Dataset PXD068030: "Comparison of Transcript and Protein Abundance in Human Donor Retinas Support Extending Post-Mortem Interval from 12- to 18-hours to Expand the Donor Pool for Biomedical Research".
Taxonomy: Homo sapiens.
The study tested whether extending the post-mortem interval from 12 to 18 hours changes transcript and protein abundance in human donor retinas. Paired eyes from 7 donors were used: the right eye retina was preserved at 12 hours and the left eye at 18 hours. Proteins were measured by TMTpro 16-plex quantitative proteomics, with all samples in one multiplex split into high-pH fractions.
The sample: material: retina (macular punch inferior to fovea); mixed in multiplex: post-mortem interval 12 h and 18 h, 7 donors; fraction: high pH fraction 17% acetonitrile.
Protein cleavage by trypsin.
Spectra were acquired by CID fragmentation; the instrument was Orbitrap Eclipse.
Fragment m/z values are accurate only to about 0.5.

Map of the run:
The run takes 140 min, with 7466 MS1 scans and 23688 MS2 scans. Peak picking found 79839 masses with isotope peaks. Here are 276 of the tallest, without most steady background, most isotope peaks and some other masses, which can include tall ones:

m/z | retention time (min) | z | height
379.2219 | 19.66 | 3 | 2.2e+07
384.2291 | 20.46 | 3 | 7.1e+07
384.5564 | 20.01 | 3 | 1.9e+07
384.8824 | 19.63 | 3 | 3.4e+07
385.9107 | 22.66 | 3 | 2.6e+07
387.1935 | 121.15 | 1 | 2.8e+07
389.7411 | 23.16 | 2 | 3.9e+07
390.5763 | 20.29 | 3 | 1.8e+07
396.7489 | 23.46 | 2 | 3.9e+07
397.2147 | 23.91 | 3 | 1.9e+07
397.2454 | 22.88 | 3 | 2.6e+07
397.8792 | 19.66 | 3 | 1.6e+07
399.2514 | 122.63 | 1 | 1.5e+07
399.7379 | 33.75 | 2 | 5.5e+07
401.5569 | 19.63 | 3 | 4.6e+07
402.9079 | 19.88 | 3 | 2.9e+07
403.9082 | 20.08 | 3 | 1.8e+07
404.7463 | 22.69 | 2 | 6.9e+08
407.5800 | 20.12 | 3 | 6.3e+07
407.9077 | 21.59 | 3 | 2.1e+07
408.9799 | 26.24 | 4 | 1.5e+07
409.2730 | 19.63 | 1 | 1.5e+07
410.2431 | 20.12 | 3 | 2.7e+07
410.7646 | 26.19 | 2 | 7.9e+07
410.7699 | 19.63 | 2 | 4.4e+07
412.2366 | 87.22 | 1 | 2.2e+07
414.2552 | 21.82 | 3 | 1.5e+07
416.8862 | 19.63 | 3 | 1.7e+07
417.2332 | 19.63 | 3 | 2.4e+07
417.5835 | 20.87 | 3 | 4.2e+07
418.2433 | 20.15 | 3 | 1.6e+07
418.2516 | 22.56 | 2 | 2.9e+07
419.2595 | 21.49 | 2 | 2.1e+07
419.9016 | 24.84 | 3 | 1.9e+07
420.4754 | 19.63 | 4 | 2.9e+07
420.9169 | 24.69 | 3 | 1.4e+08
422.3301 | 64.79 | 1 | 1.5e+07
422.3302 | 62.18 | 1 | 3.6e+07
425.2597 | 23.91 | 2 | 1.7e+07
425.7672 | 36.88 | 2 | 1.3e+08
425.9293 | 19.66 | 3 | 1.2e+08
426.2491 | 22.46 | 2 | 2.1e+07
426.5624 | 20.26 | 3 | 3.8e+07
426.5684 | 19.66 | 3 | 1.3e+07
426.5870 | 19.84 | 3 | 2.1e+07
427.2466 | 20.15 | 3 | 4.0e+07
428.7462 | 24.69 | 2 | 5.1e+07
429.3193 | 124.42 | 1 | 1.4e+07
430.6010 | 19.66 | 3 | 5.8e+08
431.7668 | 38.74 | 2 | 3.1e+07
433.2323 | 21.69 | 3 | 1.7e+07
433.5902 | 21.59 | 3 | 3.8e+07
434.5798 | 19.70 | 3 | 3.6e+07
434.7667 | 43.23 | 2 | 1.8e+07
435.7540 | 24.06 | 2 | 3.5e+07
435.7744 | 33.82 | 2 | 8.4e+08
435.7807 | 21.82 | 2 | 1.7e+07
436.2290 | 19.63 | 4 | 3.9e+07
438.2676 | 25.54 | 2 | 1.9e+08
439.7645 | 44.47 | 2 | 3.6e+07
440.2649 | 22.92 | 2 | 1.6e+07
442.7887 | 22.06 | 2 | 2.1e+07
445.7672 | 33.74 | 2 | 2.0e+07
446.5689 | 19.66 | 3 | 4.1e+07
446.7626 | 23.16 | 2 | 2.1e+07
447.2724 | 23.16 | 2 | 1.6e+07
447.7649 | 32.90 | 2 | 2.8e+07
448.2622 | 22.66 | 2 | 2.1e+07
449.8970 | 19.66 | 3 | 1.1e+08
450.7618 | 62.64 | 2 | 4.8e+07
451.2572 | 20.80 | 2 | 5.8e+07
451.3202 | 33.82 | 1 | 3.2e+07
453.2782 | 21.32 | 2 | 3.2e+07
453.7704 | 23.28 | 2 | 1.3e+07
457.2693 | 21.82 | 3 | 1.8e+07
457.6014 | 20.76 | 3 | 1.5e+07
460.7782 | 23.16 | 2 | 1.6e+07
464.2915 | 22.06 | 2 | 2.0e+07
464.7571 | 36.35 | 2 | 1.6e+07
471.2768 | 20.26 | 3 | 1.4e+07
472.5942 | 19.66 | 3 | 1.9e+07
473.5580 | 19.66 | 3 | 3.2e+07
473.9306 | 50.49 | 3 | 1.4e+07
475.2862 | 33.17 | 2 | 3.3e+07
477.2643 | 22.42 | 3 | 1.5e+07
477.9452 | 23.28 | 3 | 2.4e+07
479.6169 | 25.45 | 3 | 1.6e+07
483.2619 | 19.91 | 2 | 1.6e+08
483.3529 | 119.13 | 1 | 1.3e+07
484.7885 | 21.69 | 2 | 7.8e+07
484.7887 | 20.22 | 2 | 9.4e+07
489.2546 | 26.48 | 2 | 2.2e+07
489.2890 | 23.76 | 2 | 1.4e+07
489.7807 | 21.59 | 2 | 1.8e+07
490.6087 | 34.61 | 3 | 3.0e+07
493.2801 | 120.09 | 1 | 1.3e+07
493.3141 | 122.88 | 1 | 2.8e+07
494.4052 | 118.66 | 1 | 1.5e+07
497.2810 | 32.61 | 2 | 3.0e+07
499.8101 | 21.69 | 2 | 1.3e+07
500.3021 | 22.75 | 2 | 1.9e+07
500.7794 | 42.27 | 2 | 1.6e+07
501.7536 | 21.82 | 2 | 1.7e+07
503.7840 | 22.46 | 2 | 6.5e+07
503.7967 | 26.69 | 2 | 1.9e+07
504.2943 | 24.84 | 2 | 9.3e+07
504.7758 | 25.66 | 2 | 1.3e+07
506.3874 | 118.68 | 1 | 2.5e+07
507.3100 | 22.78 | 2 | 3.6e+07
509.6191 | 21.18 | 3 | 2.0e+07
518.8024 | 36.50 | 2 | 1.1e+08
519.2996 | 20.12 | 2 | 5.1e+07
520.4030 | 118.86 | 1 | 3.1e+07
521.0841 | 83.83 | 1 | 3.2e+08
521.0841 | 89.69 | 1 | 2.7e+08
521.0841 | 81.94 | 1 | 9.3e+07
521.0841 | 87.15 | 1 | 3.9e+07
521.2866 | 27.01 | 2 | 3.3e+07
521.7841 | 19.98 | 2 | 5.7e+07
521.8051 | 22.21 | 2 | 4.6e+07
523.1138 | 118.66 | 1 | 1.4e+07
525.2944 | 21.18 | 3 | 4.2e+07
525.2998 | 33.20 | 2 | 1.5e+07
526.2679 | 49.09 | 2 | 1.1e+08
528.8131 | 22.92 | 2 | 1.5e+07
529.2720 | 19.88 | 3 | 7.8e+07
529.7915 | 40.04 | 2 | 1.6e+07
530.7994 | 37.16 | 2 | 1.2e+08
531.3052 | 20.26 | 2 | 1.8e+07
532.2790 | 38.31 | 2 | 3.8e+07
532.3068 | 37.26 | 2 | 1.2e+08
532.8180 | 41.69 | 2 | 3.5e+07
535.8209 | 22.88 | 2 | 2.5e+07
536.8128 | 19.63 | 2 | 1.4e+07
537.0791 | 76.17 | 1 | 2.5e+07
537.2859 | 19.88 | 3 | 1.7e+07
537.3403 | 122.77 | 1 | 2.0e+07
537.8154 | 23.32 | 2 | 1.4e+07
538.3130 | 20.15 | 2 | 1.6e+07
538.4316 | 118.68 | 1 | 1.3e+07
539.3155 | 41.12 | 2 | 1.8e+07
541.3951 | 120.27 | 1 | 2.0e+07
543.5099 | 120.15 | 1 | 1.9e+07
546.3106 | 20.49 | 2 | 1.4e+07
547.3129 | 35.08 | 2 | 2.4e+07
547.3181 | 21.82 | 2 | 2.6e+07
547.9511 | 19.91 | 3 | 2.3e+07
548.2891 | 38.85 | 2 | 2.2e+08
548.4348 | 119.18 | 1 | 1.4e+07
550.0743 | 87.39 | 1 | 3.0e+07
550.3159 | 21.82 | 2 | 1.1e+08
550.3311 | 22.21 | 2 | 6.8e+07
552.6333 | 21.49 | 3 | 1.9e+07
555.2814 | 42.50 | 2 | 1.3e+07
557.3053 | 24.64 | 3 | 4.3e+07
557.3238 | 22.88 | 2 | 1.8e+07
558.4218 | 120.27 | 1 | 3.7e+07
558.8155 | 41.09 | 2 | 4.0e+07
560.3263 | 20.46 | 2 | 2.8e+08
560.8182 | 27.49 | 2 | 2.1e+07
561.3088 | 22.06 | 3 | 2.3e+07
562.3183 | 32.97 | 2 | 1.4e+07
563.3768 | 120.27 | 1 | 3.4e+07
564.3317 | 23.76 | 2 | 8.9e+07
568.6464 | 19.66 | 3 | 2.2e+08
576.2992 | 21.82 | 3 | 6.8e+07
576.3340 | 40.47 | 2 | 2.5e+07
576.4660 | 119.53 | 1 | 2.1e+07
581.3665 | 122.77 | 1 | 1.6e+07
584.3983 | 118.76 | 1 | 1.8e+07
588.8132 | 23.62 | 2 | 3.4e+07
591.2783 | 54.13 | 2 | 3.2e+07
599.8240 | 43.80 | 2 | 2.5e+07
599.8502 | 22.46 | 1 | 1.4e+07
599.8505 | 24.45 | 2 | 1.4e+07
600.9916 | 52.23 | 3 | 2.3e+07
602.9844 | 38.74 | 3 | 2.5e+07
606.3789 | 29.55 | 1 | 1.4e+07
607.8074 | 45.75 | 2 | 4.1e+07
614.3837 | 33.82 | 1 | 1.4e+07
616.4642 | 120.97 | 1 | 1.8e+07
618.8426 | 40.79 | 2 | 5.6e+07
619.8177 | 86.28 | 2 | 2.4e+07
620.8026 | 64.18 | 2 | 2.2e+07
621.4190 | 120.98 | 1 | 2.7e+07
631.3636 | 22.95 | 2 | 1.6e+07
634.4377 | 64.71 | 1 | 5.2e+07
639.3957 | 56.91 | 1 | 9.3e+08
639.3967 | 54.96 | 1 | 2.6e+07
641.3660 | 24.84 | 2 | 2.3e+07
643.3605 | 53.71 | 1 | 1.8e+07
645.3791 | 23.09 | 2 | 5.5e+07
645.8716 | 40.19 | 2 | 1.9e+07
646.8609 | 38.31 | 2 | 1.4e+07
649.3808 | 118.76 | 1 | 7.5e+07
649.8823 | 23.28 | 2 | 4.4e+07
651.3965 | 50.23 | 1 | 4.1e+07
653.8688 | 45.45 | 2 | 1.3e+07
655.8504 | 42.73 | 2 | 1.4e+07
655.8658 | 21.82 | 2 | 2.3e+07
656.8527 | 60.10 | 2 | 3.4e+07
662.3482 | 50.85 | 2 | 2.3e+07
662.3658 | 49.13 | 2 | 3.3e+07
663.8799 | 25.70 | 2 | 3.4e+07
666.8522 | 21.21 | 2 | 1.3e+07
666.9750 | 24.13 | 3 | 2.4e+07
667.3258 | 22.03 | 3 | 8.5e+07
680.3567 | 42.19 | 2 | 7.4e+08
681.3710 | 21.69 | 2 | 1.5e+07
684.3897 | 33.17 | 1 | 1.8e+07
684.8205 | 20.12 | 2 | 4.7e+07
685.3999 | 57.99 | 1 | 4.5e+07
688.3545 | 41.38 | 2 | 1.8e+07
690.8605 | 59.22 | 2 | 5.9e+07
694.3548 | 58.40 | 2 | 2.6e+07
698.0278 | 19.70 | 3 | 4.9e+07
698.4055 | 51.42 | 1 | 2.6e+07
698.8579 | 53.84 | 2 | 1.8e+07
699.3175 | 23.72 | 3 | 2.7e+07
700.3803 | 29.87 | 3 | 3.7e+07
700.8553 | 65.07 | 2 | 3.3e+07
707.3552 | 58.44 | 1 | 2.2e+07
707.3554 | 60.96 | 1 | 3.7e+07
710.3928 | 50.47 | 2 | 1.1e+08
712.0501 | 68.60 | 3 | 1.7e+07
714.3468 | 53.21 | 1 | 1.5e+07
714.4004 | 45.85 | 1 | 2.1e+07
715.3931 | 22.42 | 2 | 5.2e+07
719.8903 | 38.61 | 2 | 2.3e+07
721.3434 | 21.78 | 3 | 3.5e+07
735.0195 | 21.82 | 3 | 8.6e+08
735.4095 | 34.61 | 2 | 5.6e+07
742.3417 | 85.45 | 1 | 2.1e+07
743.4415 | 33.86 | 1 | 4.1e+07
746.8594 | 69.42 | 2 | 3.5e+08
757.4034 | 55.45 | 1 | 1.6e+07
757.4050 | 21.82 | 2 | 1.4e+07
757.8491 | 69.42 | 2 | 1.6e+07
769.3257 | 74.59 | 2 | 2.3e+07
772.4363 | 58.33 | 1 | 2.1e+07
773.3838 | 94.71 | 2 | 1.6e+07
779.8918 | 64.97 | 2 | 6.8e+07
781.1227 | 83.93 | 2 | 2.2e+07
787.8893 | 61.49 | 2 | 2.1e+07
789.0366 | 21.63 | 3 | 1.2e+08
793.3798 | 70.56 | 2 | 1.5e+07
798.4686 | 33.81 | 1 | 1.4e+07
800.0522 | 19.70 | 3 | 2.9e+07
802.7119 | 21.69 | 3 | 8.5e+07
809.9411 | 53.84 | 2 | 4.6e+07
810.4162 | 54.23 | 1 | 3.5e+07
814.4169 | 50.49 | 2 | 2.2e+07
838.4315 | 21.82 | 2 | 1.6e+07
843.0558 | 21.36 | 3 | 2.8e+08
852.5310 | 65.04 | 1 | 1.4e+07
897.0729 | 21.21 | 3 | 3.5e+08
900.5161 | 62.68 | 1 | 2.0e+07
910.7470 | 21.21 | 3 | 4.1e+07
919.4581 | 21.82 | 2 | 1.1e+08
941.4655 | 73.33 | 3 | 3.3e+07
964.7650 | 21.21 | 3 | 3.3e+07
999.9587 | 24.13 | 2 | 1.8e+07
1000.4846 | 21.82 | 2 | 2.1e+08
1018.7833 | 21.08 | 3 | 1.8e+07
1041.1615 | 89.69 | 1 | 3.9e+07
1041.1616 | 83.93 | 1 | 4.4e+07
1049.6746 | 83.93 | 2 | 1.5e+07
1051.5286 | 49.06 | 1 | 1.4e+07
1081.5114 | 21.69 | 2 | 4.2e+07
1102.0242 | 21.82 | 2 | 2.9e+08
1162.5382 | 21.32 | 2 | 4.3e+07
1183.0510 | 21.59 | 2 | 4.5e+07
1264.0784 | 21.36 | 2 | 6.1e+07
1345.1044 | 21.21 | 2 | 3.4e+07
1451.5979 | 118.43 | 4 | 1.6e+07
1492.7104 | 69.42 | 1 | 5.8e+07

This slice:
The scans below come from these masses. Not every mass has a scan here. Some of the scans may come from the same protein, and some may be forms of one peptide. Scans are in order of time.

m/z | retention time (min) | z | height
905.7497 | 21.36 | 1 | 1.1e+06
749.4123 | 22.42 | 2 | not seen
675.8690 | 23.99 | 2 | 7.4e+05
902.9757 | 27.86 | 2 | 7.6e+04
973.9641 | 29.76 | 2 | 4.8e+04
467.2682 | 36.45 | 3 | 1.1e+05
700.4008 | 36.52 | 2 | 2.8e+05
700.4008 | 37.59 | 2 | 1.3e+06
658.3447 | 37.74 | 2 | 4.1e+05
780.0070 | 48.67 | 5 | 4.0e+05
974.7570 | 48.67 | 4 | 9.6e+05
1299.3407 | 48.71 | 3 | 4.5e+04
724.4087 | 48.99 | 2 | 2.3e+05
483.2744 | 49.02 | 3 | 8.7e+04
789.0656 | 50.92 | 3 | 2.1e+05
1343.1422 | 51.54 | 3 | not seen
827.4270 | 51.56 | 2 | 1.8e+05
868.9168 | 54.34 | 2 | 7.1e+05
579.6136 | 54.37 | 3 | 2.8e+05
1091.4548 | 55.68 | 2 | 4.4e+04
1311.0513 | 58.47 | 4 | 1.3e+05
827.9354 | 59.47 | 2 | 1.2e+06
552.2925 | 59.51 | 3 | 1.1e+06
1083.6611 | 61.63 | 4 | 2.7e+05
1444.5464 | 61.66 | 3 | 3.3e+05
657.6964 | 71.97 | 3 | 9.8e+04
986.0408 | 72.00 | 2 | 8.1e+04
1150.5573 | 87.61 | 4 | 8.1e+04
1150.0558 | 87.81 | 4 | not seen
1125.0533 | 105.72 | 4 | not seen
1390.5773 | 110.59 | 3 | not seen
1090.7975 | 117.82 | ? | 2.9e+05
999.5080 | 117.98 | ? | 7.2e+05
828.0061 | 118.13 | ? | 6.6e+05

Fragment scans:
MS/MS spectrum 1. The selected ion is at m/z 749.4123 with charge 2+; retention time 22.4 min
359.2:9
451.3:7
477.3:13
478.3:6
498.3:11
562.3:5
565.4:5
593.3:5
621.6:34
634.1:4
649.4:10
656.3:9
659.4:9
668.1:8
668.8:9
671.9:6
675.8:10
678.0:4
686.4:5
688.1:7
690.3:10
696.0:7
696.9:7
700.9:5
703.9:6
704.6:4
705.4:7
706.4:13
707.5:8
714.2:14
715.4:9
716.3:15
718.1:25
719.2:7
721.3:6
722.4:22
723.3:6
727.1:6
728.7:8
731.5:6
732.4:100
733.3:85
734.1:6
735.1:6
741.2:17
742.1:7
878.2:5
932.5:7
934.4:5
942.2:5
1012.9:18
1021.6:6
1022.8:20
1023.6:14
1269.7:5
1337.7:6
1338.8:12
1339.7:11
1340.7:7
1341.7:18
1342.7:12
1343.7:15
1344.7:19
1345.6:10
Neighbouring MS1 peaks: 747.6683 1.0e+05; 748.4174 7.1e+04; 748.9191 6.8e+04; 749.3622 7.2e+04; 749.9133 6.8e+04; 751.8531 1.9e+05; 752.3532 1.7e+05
Proposed sequence: [TMTpro]-GDSGQPSNK[TMTpro]
Chance of being right: 0.98
Peaks accounted for: 732.4 b5-NH3+ or y4-NH3+, 621.6 b4+, 477.3 b2+, 451.3 y1+, 1021.6 y7+, 565.4 y2+, 934.4 y6+, 593.3 a4+

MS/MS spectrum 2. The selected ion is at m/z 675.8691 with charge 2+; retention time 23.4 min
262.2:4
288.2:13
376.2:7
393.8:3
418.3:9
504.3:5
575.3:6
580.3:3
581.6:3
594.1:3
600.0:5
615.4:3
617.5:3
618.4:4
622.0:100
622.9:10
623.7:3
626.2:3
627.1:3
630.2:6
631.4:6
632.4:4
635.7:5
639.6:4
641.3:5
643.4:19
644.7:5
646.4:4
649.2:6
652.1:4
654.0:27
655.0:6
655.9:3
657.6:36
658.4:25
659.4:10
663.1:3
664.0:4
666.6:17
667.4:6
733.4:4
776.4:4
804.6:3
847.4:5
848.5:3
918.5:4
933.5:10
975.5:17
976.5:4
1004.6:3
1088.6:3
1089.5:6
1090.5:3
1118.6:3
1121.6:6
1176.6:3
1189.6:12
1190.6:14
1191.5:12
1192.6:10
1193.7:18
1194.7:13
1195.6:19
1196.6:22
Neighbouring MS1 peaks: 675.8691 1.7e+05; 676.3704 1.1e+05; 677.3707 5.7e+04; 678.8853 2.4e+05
Proposed sequence: [TMTpro]-AGAAGTAEATAR
Chance of being right: 0.90
Peaks accounted for: 666.6 prec-H2O++, 975.5 y11+, 933.5 b8+, 418.3 y4+, 376.2 b1+, 575.3 b4+, 504.3 b3+, 847.4 y9+, 976.5 y11+ isotope, 918.5 y10+, 618.4 y6+, 733.4 b6+, 848.5 y9+ isotope, 804.6 b7+, 1176.6 b11+, 1004.6 b9+

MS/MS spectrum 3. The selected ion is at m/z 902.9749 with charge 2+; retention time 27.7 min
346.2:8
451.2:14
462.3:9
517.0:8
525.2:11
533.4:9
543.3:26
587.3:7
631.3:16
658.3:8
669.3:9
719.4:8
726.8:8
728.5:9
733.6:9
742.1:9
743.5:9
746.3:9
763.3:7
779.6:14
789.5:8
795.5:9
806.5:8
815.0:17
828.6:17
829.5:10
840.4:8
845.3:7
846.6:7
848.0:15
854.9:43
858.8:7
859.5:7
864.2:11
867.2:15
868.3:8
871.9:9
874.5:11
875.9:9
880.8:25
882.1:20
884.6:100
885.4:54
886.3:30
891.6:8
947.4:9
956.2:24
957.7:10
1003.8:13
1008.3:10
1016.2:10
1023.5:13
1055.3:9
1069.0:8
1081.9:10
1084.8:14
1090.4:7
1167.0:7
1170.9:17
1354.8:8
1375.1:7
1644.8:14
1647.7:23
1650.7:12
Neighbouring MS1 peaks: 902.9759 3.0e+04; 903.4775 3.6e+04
Proposed sequence: unidentified

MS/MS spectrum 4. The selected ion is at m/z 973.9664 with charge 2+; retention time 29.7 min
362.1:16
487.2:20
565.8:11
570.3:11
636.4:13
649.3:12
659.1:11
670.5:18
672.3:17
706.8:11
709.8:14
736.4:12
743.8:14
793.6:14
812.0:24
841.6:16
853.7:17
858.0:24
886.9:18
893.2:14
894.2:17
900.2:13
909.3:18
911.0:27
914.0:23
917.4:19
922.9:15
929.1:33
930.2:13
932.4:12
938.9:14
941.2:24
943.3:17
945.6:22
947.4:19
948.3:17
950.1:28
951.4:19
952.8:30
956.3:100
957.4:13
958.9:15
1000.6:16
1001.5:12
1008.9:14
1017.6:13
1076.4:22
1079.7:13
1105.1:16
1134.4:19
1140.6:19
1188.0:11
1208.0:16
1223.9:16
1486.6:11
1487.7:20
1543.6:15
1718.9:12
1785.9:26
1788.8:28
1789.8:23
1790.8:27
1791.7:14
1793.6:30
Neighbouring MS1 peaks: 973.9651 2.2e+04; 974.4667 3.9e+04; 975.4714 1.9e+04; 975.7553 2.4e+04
Proposed sequence: [TMTpro]-GVC[Carbamidomethyl]YSESQSSASQPR
Chance of being right: 0.90
Peaks accounted for: 1076.4 y10+, 487.2 y4+, 947.4 y9+, 362.1 b1+, 1000.6 b6+, 793.6 y14++, 743.8 y13++, 1001.5 b6+ isotope, 1486.6 y13+

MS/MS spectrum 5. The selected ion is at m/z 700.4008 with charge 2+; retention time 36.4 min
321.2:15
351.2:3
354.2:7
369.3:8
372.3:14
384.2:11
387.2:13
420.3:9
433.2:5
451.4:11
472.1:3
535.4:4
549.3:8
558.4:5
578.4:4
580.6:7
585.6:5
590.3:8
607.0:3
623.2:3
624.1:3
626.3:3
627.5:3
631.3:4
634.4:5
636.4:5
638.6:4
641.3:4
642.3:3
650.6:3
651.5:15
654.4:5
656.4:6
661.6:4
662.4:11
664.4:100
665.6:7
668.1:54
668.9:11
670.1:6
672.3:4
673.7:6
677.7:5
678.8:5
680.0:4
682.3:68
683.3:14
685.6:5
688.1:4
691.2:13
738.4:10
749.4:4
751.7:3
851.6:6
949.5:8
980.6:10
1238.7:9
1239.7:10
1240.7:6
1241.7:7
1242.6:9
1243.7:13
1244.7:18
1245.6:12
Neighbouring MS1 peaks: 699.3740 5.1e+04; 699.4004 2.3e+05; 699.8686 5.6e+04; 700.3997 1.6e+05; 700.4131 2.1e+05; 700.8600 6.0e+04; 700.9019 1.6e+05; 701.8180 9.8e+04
Proposed sequence: [TMTpro]-DEISAEK[TMTpro]
Chance of being right: 0.90
Peaks accounted for: 651.5 y3+, 691.2 prec-H2O++, 662.4 b3+, 451.4 y1+, 738.4 y4+, 980.6 y6+, 420.3 b1+, 949.5 b6+, 549.3 b2+, 851.6 y5+, 433.2 y1-H2O+, 749.4 b4+

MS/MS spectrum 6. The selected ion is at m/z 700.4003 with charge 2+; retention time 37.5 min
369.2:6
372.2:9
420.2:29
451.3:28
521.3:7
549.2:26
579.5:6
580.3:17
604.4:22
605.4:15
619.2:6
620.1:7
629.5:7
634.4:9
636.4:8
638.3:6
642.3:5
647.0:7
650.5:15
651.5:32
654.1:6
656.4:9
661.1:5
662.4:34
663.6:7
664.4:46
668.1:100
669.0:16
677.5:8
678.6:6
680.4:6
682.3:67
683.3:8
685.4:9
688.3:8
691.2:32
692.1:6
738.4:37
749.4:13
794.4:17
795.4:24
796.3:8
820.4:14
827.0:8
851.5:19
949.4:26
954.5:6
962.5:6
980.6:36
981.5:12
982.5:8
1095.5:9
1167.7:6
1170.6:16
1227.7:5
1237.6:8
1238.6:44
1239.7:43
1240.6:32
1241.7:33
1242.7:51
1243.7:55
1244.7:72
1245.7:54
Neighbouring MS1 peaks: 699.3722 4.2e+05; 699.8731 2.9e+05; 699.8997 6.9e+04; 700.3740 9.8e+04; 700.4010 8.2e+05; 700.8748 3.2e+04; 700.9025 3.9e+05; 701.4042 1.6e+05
Same precursor as scan 5. Shared peaks include scan 5's b3+, b4+, b6+, y1+, y3+, y4+, y5+ and y6+.
Proposed sequence: [TMTpro]-DEISAEK[TMTpro]
Chance of being right: 0.99
Peaks accounted for: 738.4 y4+, 980.6 y6+, 662.4 b3+, 691.2 prec-H2O++, 651.5 y3+, 420.2 b1+, 451.3 y1+, 949.4 b6+, 549.2 b2+, 851.5 y5+, 580.3 y2+, 820.4 b5+, 749.4 b4+, 981.5 y6+ isotope, 634.4 a3+ or y3-NH3+, 521.3 a2+, 962.5 y6-H2O+

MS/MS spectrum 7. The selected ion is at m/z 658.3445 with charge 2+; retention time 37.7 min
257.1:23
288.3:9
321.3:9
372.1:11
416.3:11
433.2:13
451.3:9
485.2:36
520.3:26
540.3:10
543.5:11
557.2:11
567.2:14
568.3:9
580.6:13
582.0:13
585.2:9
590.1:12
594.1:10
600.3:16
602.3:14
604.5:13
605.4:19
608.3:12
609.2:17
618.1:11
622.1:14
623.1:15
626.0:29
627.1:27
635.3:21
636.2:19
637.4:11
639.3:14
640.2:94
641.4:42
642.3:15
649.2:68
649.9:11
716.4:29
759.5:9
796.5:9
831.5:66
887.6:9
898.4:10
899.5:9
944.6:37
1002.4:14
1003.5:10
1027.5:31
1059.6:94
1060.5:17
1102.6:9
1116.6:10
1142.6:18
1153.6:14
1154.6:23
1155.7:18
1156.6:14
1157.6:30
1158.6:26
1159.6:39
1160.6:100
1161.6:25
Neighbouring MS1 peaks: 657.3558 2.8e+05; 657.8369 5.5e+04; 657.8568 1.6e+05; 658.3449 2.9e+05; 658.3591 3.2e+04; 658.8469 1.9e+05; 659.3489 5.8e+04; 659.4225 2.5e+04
Proposed sequence: [TMTpro]-QSPVDIDTH
Chance of being right: 0.99
Peaks accounted for: 1160.6 b8+, 1059.6 b7+, 649.2 prec-H2O++, 831.5 b5+, 944.6 b6+, 485.2 y4+, 716.4 b4+, 520.3 b2+, 1161.6 b8+ isotope, 257.1 y2+, 1142.6 b8-H2O+, 1060.5 b7+ isotope, 600.3 y5+, 433.2 b1+, 372.1 y3+, 796.5 y7+

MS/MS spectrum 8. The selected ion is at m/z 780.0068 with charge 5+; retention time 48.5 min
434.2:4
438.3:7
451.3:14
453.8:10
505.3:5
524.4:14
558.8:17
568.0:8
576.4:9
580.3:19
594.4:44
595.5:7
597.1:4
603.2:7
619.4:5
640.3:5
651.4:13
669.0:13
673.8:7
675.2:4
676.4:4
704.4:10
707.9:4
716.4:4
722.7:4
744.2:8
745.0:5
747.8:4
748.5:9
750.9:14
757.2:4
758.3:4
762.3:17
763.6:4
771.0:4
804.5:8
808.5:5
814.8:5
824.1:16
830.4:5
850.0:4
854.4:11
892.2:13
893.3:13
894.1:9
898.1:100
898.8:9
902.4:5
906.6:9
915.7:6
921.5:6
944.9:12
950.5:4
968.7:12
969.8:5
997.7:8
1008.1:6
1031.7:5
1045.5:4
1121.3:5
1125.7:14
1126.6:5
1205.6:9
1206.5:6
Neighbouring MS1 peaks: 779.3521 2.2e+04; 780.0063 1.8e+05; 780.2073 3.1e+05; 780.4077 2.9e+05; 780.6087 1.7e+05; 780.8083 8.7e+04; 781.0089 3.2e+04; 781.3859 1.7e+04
Proposed sequence: [TMTpro]-EELQAN[Deamidated]GSAPAADK[TMTpro]EEPAAAGSGAASPSAAEK[TMTpro]
Chance of being right: 0.90
Peaks accounted for: 898.1 y23+++, 594.4 b9-H2O++, 580.3 y2+, 824.1 y16++, 451.3 y1+, 1125.7 b16++, 651.4 y3+, 669.0 y12++, 453.8 y6++, 704.4 y4-H2O+ or y13++, 1205.6 b9+, 906.6 y6+, 804.5 b4+, 1206.5 b9+ isotope, 640.3 y11++, 434.2 b1+

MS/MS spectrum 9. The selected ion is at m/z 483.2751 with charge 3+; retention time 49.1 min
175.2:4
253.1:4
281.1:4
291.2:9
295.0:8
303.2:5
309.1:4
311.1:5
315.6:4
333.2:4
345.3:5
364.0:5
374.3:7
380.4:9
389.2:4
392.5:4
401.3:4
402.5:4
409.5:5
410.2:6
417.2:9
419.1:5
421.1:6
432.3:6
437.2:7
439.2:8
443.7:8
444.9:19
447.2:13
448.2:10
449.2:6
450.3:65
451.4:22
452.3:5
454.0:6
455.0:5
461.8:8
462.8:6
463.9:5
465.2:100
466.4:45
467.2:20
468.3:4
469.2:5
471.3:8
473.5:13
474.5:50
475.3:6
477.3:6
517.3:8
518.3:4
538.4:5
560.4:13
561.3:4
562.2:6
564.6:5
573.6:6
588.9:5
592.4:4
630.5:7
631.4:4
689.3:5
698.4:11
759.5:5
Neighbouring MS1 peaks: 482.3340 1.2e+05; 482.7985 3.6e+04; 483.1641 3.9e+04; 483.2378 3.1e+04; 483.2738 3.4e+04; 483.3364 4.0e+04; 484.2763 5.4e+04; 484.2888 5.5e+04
Proposed sequence: [TMTpro]-VLLEEGEAQR
Chance of being right: 0.90
Peaks accounted for: 444.9 b5++, 473.5 b6++, 560.4 y5+, 380.4 b4++, 517.3 b2+, 630.5 b3+, 374.3 y3+, 759.5 b4+, 689.3 y6+, 303.2 y2+, 561.3 y5+ isotope, 175.2 y1+

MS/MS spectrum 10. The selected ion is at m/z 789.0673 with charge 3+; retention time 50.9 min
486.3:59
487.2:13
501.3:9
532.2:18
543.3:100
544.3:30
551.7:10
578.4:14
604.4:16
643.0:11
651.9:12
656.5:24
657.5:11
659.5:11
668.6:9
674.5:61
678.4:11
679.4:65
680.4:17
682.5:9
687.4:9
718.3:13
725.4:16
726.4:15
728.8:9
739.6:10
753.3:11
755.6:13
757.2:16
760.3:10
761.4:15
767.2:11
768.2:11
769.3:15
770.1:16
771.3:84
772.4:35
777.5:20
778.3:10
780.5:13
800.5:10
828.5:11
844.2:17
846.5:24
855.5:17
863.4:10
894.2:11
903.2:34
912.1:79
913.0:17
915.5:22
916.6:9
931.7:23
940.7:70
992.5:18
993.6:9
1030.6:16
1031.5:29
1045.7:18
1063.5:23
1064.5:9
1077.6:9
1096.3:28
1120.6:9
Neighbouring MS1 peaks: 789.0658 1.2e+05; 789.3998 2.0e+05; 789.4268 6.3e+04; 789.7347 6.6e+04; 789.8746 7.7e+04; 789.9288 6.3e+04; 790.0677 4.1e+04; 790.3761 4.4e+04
Proposed sequence: [TMTpro]-SVSTPSEAGSQDSGDLGPLTR
Chance of being right: 0.99
Peaks accounted for: 543.3 y5+, 771.3 y7+, 912.1 b16++, 940.7 b17++, 679.4 b4+, 486.3 y4+, 772.4 y7+ isotope, 903.2 b16-H2O++, 544.3 y5+ isotope, 1096.3 b20++, 656.5 y6+, 1063.5 b8+, 915.5 y9+, 992.5 b7+, 1045.7 b19++, 844.2 y17++, 680.4 b4+ isotope, 855.5 b15++, 604.4 b10++, 1030.6 y10+, 578.4 b3+, 487.2 y4+ isotope, 651.9 y13++, 828.5 y8+, 657.5 y6+ isotope, 863.4 b6+, 668.6 b11++, 1120.6 b9+, 993.6 b7+ isotope, 1064.5 b8+ isotope, 687.4 y14++, 916.6 y9+ isotope

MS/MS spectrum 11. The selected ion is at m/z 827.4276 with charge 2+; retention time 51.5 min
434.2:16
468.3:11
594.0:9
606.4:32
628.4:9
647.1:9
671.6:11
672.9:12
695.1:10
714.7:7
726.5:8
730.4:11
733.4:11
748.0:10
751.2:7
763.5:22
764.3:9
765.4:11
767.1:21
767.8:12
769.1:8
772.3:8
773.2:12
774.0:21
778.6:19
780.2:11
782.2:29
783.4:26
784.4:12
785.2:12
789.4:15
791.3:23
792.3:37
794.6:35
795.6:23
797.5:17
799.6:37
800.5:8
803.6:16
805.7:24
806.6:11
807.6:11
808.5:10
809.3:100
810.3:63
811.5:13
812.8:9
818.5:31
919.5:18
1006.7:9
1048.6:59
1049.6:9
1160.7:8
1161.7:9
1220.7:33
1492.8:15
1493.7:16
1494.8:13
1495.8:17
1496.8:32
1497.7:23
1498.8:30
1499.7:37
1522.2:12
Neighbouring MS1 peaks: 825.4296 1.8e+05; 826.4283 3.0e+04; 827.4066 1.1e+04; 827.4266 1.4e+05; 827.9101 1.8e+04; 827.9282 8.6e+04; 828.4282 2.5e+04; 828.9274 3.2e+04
Proposed sequence: [TMTpro]-EGDEVTLIC[Carbamidomethyl]SAR
Chance of being right: 0.90
Peaks accounted for: 1048.6 y9+, 1220.7 y11+, 606.4 y5+ or b3+, 818.5 prec-H2O++, 919.5 y8+, 434.2 b1+, 1161.7 b8+, 1049.6 y9+ isotope

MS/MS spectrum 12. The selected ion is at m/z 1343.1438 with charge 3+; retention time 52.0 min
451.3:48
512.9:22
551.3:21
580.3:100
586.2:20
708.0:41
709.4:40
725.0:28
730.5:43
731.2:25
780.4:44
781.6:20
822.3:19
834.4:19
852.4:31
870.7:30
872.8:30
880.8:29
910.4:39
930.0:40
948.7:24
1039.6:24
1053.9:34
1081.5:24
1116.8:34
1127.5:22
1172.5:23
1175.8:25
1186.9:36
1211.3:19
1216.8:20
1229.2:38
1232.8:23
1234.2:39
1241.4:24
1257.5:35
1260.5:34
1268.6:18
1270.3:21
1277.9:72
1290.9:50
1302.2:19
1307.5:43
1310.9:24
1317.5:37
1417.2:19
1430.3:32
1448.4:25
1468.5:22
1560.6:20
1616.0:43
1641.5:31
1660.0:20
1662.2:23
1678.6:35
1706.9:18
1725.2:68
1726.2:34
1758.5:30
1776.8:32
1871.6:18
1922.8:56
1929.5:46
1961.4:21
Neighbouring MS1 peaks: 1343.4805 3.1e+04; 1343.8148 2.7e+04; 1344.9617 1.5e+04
Proposed sequence: LAADEDDDDDDEEDDDEDDDDDDFDDEEAEEK[TMTpro]
Chance of being right: 0.90
Peaks accounted for: 580.3 y2+, 1290.9 y19++, 451.3 y1+, 780.4 y4+, 730.5 b7+, 709.4 y3+, 1678.6 b15+, 880.8 y12++, 725.0 b13++, 1175.8 y17++, 1448.4 b13+, 1232.8 y18++, 1172.5 b11-H2O+, 1660.0 b29++, 1706.9 y26++, 1268.6 y8+

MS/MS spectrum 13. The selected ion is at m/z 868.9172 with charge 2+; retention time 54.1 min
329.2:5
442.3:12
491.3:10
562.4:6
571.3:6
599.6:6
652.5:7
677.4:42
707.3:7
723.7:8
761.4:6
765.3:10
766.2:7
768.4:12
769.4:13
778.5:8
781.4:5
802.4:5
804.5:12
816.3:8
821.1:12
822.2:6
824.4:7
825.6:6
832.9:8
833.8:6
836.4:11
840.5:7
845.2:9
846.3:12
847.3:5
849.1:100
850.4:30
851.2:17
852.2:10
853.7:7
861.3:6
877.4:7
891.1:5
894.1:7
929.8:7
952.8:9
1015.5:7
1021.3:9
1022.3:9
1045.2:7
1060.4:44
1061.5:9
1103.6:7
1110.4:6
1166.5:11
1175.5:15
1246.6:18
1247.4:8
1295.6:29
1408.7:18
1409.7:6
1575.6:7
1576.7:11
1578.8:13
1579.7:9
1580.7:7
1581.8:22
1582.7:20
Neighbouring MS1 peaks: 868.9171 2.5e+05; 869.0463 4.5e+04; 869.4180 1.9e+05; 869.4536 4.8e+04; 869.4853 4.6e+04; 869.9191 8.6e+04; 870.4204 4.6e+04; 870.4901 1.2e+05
Proposed sequence: [TMTpro]-WADAEC[Carbamidomethyl]EEIPGR
Chance of being right: 0.99
Peaks accounted for: 1060.4 y9+, 677.4 b3+, 1295.6 b8+, 1246.6 y11+, 1408.7 b9+, 1175.5 y10+, 442.3 y4+, 1166.5 b7+, 491.3 b1+, 1061.5 y9+ isotope, 1247.4 y11+ isotope, 877.4 b5+, 562.4 b2+, 1409.7 b9+ isotope, 571.3 y5+, 329.2 y3+

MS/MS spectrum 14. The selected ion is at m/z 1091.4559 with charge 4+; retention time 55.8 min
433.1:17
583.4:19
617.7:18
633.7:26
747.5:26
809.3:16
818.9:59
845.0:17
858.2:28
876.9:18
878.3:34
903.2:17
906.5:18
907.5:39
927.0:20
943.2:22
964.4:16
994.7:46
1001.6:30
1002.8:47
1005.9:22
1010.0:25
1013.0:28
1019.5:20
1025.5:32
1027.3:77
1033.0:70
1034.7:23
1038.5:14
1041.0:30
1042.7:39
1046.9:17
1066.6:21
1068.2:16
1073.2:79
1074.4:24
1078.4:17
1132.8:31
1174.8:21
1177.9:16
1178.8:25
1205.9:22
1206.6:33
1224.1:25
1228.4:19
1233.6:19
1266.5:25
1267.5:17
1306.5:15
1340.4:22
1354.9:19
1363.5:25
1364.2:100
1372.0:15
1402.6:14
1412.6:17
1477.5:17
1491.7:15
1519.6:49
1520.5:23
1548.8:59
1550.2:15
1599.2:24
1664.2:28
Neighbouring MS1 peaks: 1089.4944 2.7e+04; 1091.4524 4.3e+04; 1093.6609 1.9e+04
Proposed sequence: [TMTpro]-QNTVC[Carbamidomethyl]EEC[Carbamidomethyl]PDGTYSDEANHVDPC[Carbamidomethyl]LPC[Carbamidomethyl]TVC[Carbamidomethyl]EDTER via the M+1 peak
Chance of being right: 0.80
Runners-up: [TMTpro]-QNTVC[Carbamidomethyl]EEC[Carbamidomethyl]PDGTYSDEAN[Deamidated]HVDPC[Carbamidomethyl]LPC[Carbamidomethyl]TVC[Carbamidomethyl]EDTER (0.10)
The 1 Da shift has two readings: isotope or deamidation.
Fragments explained for the leading candidate: 1548.8 b24++, 818.9 y13++, 994.7 y16++, 907.5 b5+, 747.5 b4+, 1363.5 b21++, 1266.5 y10+, 1599.2 y27++, 1205.9 y30+++, 1066.6 y27+++, 1019.5 b6-NH3+, 433.1 b1+, 1267.5 y10+ isotope, 809.3 y6+, 1306.5 b20++

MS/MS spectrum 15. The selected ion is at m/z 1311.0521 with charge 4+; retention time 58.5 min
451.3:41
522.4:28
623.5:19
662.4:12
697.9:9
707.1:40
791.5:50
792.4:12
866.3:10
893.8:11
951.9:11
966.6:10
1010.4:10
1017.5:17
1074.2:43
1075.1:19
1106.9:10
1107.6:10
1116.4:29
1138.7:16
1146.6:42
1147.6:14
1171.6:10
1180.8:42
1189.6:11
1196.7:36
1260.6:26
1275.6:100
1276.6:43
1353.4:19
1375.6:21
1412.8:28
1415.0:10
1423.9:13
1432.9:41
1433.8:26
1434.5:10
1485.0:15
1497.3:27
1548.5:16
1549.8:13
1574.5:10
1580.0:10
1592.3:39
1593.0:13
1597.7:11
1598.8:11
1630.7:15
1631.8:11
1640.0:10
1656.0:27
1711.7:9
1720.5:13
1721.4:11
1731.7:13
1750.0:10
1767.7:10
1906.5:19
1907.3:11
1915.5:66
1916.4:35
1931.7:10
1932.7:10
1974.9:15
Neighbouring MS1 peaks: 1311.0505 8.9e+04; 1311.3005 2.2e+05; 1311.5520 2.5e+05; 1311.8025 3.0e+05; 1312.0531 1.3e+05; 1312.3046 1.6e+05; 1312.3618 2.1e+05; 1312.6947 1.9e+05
Proposed sequence: [TMTpro]-VEEEPEEEPEETAEDTTEDTEQDEDEEM[Oxidation]DVGTDEEEETAK[TMTpro]
Chance of being right: 0.99
Peaks accounted for: 1275.6 b8+, 1915.5 b30++, 791.5 b4+, 1276.6 b8+ isotope, 1074.2 y16++, 1146.6 b7+, 1432.9 y22++, 451.3 y1+, 707.1 y10++, 1412.8 y10+, 522.4 y2+, 1497.3 y23++, 1656.0 y26++, 1375.6 y21++, 623.5 y3+, 1906.5 b30-H2O++, 1017.5 b6+, 1138.7 y17++, 1548.5 b24++, 1974.9 y32-H2O++, 1630.7 b11+, 1147.6 b7+ isotope, 1720.5 y27++, 1731.7 b12+, 662.4 b3+, 792.4 b4+ isotope, 1631.8 b11+ isotope, 1189.6 b18++, 951.9 y14++, 966.6 b14++

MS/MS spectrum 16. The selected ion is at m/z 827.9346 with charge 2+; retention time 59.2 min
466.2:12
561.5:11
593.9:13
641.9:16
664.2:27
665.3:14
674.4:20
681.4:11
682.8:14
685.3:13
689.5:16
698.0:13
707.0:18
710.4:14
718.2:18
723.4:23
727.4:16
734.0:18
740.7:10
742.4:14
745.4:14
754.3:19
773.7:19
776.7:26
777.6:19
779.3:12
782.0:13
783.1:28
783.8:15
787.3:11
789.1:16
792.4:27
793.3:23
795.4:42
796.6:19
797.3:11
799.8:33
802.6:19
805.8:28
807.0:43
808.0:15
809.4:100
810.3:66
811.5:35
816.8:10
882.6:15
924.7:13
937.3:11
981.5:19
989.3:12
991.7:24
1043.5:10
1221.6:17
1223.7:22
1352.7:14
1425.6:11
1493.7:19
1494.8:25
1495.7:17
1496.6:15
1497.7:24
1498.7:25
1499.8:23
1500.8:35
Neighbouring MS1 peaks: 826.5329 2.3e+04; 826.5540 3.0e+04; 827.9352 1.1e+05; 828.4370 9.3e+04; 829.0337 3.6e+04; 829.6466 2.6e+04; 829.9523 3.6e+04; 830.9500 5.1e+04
Proposed sequence: [TMTpro]-ETEFAVLEEQR
Chance of being right: 0.90
Peaks accounted for: 991.7 y8+, 1223.7 b8+, 674.4 y5+, 981.5 b6+, 1221.6 y10+, 882.6 b5+, 1352.7 b9+

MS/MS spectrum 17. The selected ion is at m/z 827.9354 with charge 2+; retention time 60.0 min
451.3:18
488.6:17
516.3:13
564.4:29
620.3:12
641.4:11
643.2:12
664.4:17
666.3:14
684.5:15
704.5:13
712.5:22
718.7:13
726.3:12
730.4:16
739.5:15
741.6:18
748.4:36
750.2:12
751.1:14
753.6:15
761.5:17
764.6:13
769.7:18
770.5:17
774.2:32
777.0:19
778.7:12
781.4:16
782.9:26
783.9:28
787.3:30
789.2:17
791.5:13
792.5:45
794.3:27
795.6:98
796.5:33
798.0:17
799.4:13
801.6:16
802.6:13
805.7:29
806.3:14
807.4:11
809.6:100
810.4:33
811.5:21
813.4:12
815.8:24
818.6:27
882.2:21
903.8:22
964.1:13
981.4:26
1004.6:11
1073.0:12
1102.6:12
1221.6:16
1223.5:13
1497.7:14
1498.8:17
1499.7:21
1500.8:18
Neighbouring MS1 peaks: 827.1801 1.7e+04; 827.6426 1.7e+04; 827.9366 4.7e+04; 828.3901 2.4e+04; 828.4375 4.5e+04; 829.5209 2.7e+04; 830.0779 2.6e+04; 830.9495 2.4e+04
The same precursor as scan 16. Recurring here: scan 16's b6+, b8+ and y10+.
Proposed sequence: [TMTpro]-ETEFAVLEEQR
Chance of being right: 0.90
Peaks accounted for: 981.4 b6+, 664.4 b3+, 1221.6 y10+, 1223.5 b8+

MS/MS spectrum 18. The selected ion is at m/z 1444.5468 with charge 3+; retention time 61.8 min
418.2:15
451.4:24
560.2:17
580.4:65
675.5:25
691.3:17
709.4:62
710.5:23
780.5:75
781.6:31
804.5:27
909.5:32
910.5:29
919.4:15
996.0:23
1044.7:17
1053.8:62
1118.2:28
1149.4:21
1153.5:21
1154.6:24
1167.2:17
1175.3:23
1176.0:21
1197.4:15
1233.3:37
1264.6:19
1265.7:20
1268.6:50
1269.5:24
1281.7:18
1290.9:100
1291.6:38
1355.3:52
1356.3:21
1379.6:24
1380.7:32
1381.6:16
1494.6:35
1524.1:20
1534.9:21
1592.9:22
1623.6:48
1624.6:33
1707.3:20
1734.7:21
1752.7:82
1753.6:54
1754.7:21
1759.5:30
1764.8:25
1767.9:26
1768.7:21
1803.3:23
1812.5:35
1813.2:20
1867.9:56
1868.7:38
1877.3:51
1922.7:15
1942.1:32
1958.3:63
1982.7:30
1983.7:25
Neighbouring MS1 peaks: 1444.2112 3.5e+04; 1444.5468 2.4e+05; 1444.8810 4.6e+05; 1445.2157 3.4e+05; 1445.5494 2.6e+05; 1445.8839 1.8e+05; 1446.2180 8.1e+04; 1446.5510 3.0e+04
Relative to scan 12, this peptide measures about 304.21 Da heavier. Recurring here: that scan's y1+, y2+, y3+, y4+, y8+, y18++, y19++ and y26++. Shifted by that mass, divided by the ion's charge: that scan's b13+ to 1752.7, b15+ to 1982.7, b29++ to 1812.5.
Proposed sequence: [TMTpro]-LAADEDDDDDDEEDDDEDDDDDDFDDEEAEEK[TMTpro]
Chance of being right: 0.99
Peaks accounted for: 1290.9 y19++, 1752.7 b13+, 780.5 y4+, 580.4 y2+, 709.4 y3+, 1867.9 b14+ or b30-H2O++, 1753.6 b13+ isotope, 1355.3 y20++, 1268.6 y8+, 1623.6 b12+, 1233.3 y18++, 1812.5 b29++, 1494.6 b11+, 1624.6 b12+ isotope, 909.5 y5+, 781.6 y4+ isotope, 1982.7 b15+, 1118.2 y16++, 804.5 b5+, 1983.7 b15+ isotope, 675.5 b4+, 1764.8 y27++, 451.4 y1+, 1379.6 b10+, 1269.5 y8+ isotope, 710.5 y3+ isotope, 1803.3 b29-H2O++, 1175.3 y17++, 996.0 y14++, 1153.5 y7+, 1734.7 b13-H2O+, 1149.4 b8+, 1534.9 y23++, 1707.3 y26++, 1264.6 b9+, 1281.7 y19-H2O++, 919.4 b6+, 418.2 b1+

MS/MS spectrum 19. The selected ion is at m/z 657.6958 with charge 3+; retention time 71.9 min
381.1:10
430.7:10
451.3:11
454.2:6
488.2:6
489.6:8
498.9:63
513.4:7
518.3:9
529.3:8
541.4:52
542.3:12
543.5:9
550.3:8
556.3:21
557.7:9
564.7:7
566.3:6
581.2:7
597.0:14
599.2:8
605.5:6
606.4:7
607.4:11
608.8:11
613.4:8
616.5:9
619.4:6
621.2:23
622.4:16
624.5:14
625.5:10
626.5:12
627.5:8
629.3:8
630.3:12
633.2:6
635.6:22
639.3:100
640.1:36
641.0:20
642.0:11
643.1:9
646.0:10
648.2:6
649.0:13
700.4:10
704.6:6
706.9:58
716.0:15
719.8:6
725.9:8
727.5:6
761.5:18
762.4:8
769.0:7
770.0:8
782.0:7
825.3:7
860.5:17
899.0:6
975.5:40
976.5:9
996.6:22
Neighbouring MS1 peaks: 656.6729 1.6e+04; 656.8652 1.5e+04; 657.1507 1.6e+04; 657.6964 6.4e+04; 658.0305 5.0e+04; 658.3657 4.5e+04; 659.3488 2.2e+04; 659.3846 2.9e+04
Proposed sequence: [TMTpro]-ELDVVDPDGSVPVGLR
Chance of being right: 0.90
Peaks accounted for: 498.9 y10++, 706.9 b11-H2O++, 541.4 y5+, 975.5 b6+, 996.6 y10+, 556.3 y11++, 761.5 b4+, 860.5 b5+, 716.0 b11++, 542.3 y5+ isotope, 976.5 b6+ isotope, 762.4 b4+ isotope, 529.3 b2-H2O+, 899.0 b15++, 727.5 y7+

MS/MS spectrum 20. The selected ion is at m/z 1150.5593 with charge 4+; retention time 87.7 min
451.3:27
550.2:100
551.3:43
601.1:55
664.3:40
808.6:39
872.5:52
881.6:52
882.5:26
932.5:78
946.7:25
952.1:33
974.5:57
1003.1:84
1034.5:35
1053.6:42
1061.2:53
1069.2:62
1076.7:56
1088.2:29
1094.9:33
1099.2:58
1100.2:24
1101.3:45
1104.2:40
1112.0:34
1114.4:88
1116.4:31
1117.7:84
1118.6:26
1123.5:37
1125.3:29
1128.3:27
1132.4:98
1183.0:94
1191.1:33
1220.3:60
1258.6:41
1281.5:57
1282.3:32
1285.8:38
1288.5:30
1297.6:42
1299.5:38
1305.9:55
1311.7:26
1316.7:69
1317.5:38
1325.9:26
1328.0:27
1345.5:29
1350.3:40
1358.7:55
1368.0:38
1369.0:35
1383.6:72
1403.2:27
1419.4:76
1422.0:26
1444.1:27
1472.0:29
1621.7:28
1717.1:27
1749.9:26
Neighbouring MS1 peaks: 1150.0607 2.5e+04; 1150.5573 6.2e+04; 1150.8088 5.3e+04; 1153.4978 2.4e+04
Proposed sequence: [TMTpro]-ETEGEGQQEEEAQLEEIEETGGEGLQEEGVQLEEVK[TMTpro] via the M+2 peak
Chance of being right: 0.85
Runners-up: other (0.15)
Peaks accounted for: 550.2 y2+, 1183.0 y19++, 1316.7 b21-H2O++ or y9-H2O+, 551.3 y2+ isotope, 664.3 b3+, 808.6 y4+, 1368.0 y22++, 1345.5 b22-H2O++ or b22-NH3++, 1621.7 b12+, 451.3 y1+, 1749.9 b13+, 1325.9 b21++

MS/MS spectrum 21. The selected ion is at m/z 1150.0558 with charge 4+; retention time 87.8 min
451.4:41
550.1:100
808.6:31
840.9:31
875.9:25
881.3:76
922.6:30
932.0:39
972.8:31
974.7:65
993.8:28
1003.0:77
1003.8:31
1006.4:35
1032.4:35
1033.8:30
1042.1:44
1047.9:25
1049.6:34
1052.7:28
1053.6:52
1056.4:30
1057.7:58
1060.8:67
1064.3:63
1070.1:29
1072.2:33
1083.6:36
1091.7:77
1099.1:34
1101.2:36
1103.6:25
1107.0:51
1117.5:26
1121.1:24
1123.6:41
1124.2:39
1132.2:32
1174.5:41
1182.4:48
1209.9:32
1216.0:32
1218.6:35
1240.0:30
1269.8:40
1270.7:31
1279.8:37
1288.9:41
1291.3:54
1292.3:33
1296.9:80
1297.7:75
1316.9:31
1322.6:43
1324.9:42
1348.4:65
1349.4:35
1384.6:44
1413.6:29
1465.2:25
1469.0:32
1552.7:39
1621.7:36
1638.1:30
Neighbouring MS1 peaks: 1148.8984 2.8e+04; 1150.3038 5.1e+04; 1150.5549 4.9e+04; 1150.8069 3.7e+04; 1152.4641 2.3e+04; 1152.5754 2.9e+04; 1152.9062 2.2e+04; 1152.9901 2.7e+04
Proposed sequence: [TMTpro]-ETEGEGQQEEEAQLEEIEETGGEGLQEEGVQLEEVK[TMTpro]
Chance of being right: 0.90
Peaks accounted for: 1296.9 b20++, 1182.4 b18++ or y19++, 451.4 y1+, 1621.7 b12+, 1049.6 y6+, 808.6 y4+, 875.9 b13++

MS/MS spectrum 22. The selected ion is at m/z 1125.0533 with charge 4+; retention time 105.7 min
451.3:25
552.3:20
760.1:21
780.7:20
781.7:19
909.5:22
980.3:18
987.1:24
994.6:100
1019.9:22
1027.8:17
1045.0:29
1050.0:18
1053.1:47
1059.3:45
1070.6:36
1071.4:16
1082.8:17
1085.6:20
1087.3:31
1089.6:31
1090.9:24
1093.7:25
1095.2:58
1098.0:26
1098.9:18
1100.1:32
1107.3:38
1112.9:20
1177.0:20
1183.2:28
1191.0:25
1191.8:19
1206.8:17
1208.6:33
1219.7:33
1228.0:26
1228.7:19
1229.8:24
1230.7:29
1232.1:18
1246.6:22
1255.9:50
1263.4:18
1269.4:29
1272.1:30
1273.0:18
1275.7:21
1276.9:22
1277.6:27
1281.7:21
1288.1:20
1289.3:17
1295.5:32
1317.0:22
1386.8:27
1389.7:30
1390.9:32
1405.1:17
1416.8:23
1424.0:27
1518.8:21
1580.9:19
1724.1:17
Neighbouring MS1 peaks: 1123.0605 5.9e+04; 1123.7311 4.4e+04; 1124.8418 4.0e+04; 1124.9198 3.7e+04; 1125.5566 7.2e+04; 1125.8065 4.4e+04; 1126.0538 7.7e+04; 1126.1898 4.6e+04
Proposed sequence: [TMTpro]-EVSSPDDLELELENLEINDDTLELEGGDEAEDLTK[TMTpro]
Chance of being right: 0.90
Peaks accounted for: 994.6 b15++, 1255.9 y20++, 1059.3 b16++, 1390.9 b10+ isotope, 1389.7 b10+, 1191.0 y19++, 451.3 y1+, 1246.6 y20-H2O++, 909.5 y5+, 1281.7 y9+, 1518.8 b11+, 552.3 y2+, 1580.9 y12+, 980.3 y6+

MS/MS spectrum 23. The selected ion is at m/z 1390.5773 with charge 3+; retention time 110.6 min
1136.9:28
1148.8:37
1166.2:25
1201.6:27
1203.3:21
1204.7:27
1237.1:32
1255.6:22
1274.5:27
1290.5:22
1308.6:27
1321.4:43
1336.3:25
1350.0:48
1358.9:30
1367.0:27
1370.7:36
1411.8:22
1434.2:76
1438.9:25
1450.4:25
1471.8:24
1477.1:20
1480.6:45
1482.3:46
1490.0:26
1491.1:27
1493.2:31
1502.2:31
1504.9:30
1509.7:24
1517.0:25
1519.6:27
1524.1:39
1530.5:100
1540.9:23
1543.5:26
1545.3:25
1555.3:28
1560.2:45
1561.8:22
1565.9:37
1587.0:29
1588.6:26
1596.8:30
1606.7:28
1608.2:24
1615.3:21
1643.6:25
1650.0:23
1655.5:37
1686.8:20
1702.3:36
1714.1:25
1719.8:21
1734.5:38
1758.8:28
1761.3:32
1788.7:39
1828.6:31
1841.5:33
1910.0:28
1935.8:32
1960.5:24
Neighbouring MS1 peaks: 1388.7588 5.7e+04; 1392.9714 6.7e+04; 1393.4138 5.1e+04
Proposed sequence: unknown

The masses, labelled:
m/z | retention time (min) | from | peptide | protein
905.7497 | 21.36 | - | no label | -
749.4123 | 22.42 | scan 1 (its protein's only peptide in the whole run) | [TMTpro]-GDSGQPSNK[TMTpro] | LEO1 (rests on one peptide)
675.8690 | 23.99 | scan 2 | [TMTpro]-AGAAGTAEATAR | BCAM
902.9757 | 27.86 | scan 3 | no label | -
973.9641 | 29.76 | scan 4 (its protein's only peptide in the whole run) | [TMTpro]-GVC[Carbamidomethyl]YSESQSSASQPR | CLCN6 (rests on one peptide)
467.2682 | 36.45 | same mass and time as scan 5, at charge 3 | [TMTpro]-DEISAEK[TMTpro] | IMPG1
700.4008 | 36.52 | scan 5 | [TMTpro]-DEISAEK[TMTpro] | IMPG1
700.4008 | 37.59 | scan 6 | [TMTpro]-DEISAEK[TMTpro] | IMPG1
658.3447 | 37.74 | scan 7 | [TMTpro]-QSPVDIDTH | CA2
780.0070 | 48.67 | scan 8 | [TMTpro]-EELQAN[Deamidated]GSAPAADK[TMTpro]EEPAAAGSGAASPSAAEK[TMTpro] | MARCKS
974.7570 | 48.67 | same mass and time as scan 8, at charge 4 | [TMTpro]-EELQAN[Deamidated]GSAPAADK[TMTpro]EEPAAAGSGAASPSAAEK[TMTpro] | MARCKS
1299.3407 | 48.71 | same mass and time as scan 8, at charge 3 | [TMTpro]-EELQAN[Deamidated]GSAPAADK[TMTpro]EEPAAAGSGAASPSAAEK[TMTpro] | MARCKS
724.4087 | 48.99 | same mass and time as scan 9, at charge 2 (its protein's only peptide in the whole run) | [TMTpro]-VLLEEGEAQR | UBL4A (rests on one peptide)
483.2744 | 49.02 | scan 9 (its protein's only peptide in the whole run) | [TMTpro]-VLLEEGEAQR | UBL4A (rests on one peptide)
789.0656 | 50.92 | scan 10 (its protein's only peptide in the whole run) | [TMTpro]-SVSTPSEAGSQDSGDLGPLTR | DYNC1I1 (rests on one peptide)
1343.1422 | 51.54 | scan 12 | LAADEDDDDDDEEDDDEDDDDDDFDDEEAEEK[TMTpro] | NPM1
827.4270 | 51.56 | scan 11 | [TMTpro]-EGDEVTLIC[Carbamidomethyl]SAR | BCAM
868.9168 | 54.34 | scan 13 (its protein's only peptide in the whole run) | [TMTpro]-WADAEC[Carbamidomethyl]EEIPGR | NGFR (rests on one peptide)
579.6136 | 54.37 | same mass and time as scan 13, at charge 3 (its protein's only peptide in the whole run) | [TMTpro]-WADAEC[Carbamidomethyl]EEIPGR | NGFR (rests on one peptide)
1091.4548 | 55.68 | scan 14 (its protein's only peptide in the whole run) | [TMTpro]-QNTVC[Carbamidomethyl]EEC[Carbamidomethyl]PDGTYSDEANHVDPC[Carbamidomethyl]LPC[Carbamidomethyl]TVC[Carbamidomethyl]EDTER via the M+1 peak (uncertain) | NGFR (rests on one peptide)
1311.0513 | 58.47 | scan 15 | [TMTpro]-VEEEPEEEPEETAEDTTEDTEQDEDEEM[Oxidation]DVGTDEEEETAK[TMTpro] | HSP90B1
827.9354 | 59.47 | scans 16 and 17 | [TMTpro]-ETEFAVLEEQR | IMPG1
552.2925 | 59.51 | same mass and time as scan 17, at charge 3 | [TMTpro]-ETEFAVLEEQR | IMPG1
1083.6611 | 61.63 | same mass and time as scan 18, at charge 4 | [TMTpro]-LAADEDDDDDDEEDDDEDDDDDDFDDEEAEEK[TMTpro] | NPM1
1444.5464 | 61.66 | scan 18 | [TMTpro]-LAADEDDDDDDEEDDDEDDDDDDFDDEEAEEK[TMTpro] | NPM1
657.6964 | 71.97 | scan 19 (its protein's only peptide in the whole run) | [TMTpro]-ELDVVDPDGSVPVGLR | LMOD1 (rests on one peptide)
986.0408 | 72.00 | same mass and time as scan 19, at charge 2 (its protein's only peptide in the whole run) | [TMTpro]-ELDVVDPDGSVPVGLR | LMOD1 (rests on one peptide)
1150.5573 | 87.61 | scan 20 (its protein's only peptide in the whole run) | [TMTpro]-ETEGEGQQEEEAQLEEIEETGGEGLQEEGVQLEEVK[TMTpro] via the M+2 peak | RP1L1 (rests on one peptide)
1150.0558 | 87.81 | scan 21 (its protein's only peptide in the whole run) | [TMTpro]-ETEGEGQQEEEAQLEEIEETGGEGLQEEGVQLEEVK[TMTpro] | RP1L1 (rests on one peptide)
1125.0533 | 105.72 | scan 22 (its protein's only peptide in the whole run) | [TMTpro]-EVSSPDDLELELENLEINDDTLELEGGDEAEDLTK[TMTpro] | UPF2 (rests on one peptide)
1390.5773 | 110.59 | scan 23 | no label | -
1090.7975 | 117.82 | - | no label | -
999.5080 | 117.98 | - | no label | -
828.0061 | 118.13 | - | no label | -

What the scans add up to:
- Scans 2 and 11: 2 peptides of Basal cell adhesion molecule (BCAM, P50895). These scans cover residues 129-140 and 465-476 of its 628 residues.
- Scans 5, 6, 16 and 17: 2 peptides of Interphotoreceptor matrix proteoglycan 1 (IMPG1, Q17R60). These scans cover residues 168-174 and 225-235 of its 797 residues.
- Scans 13 and 14: 2 peptides of Tumor necrosis factor receptor superfamily member 16 (NGFR, P08138). These scans cover residues 142-175 and 183-194 of its 427 residues.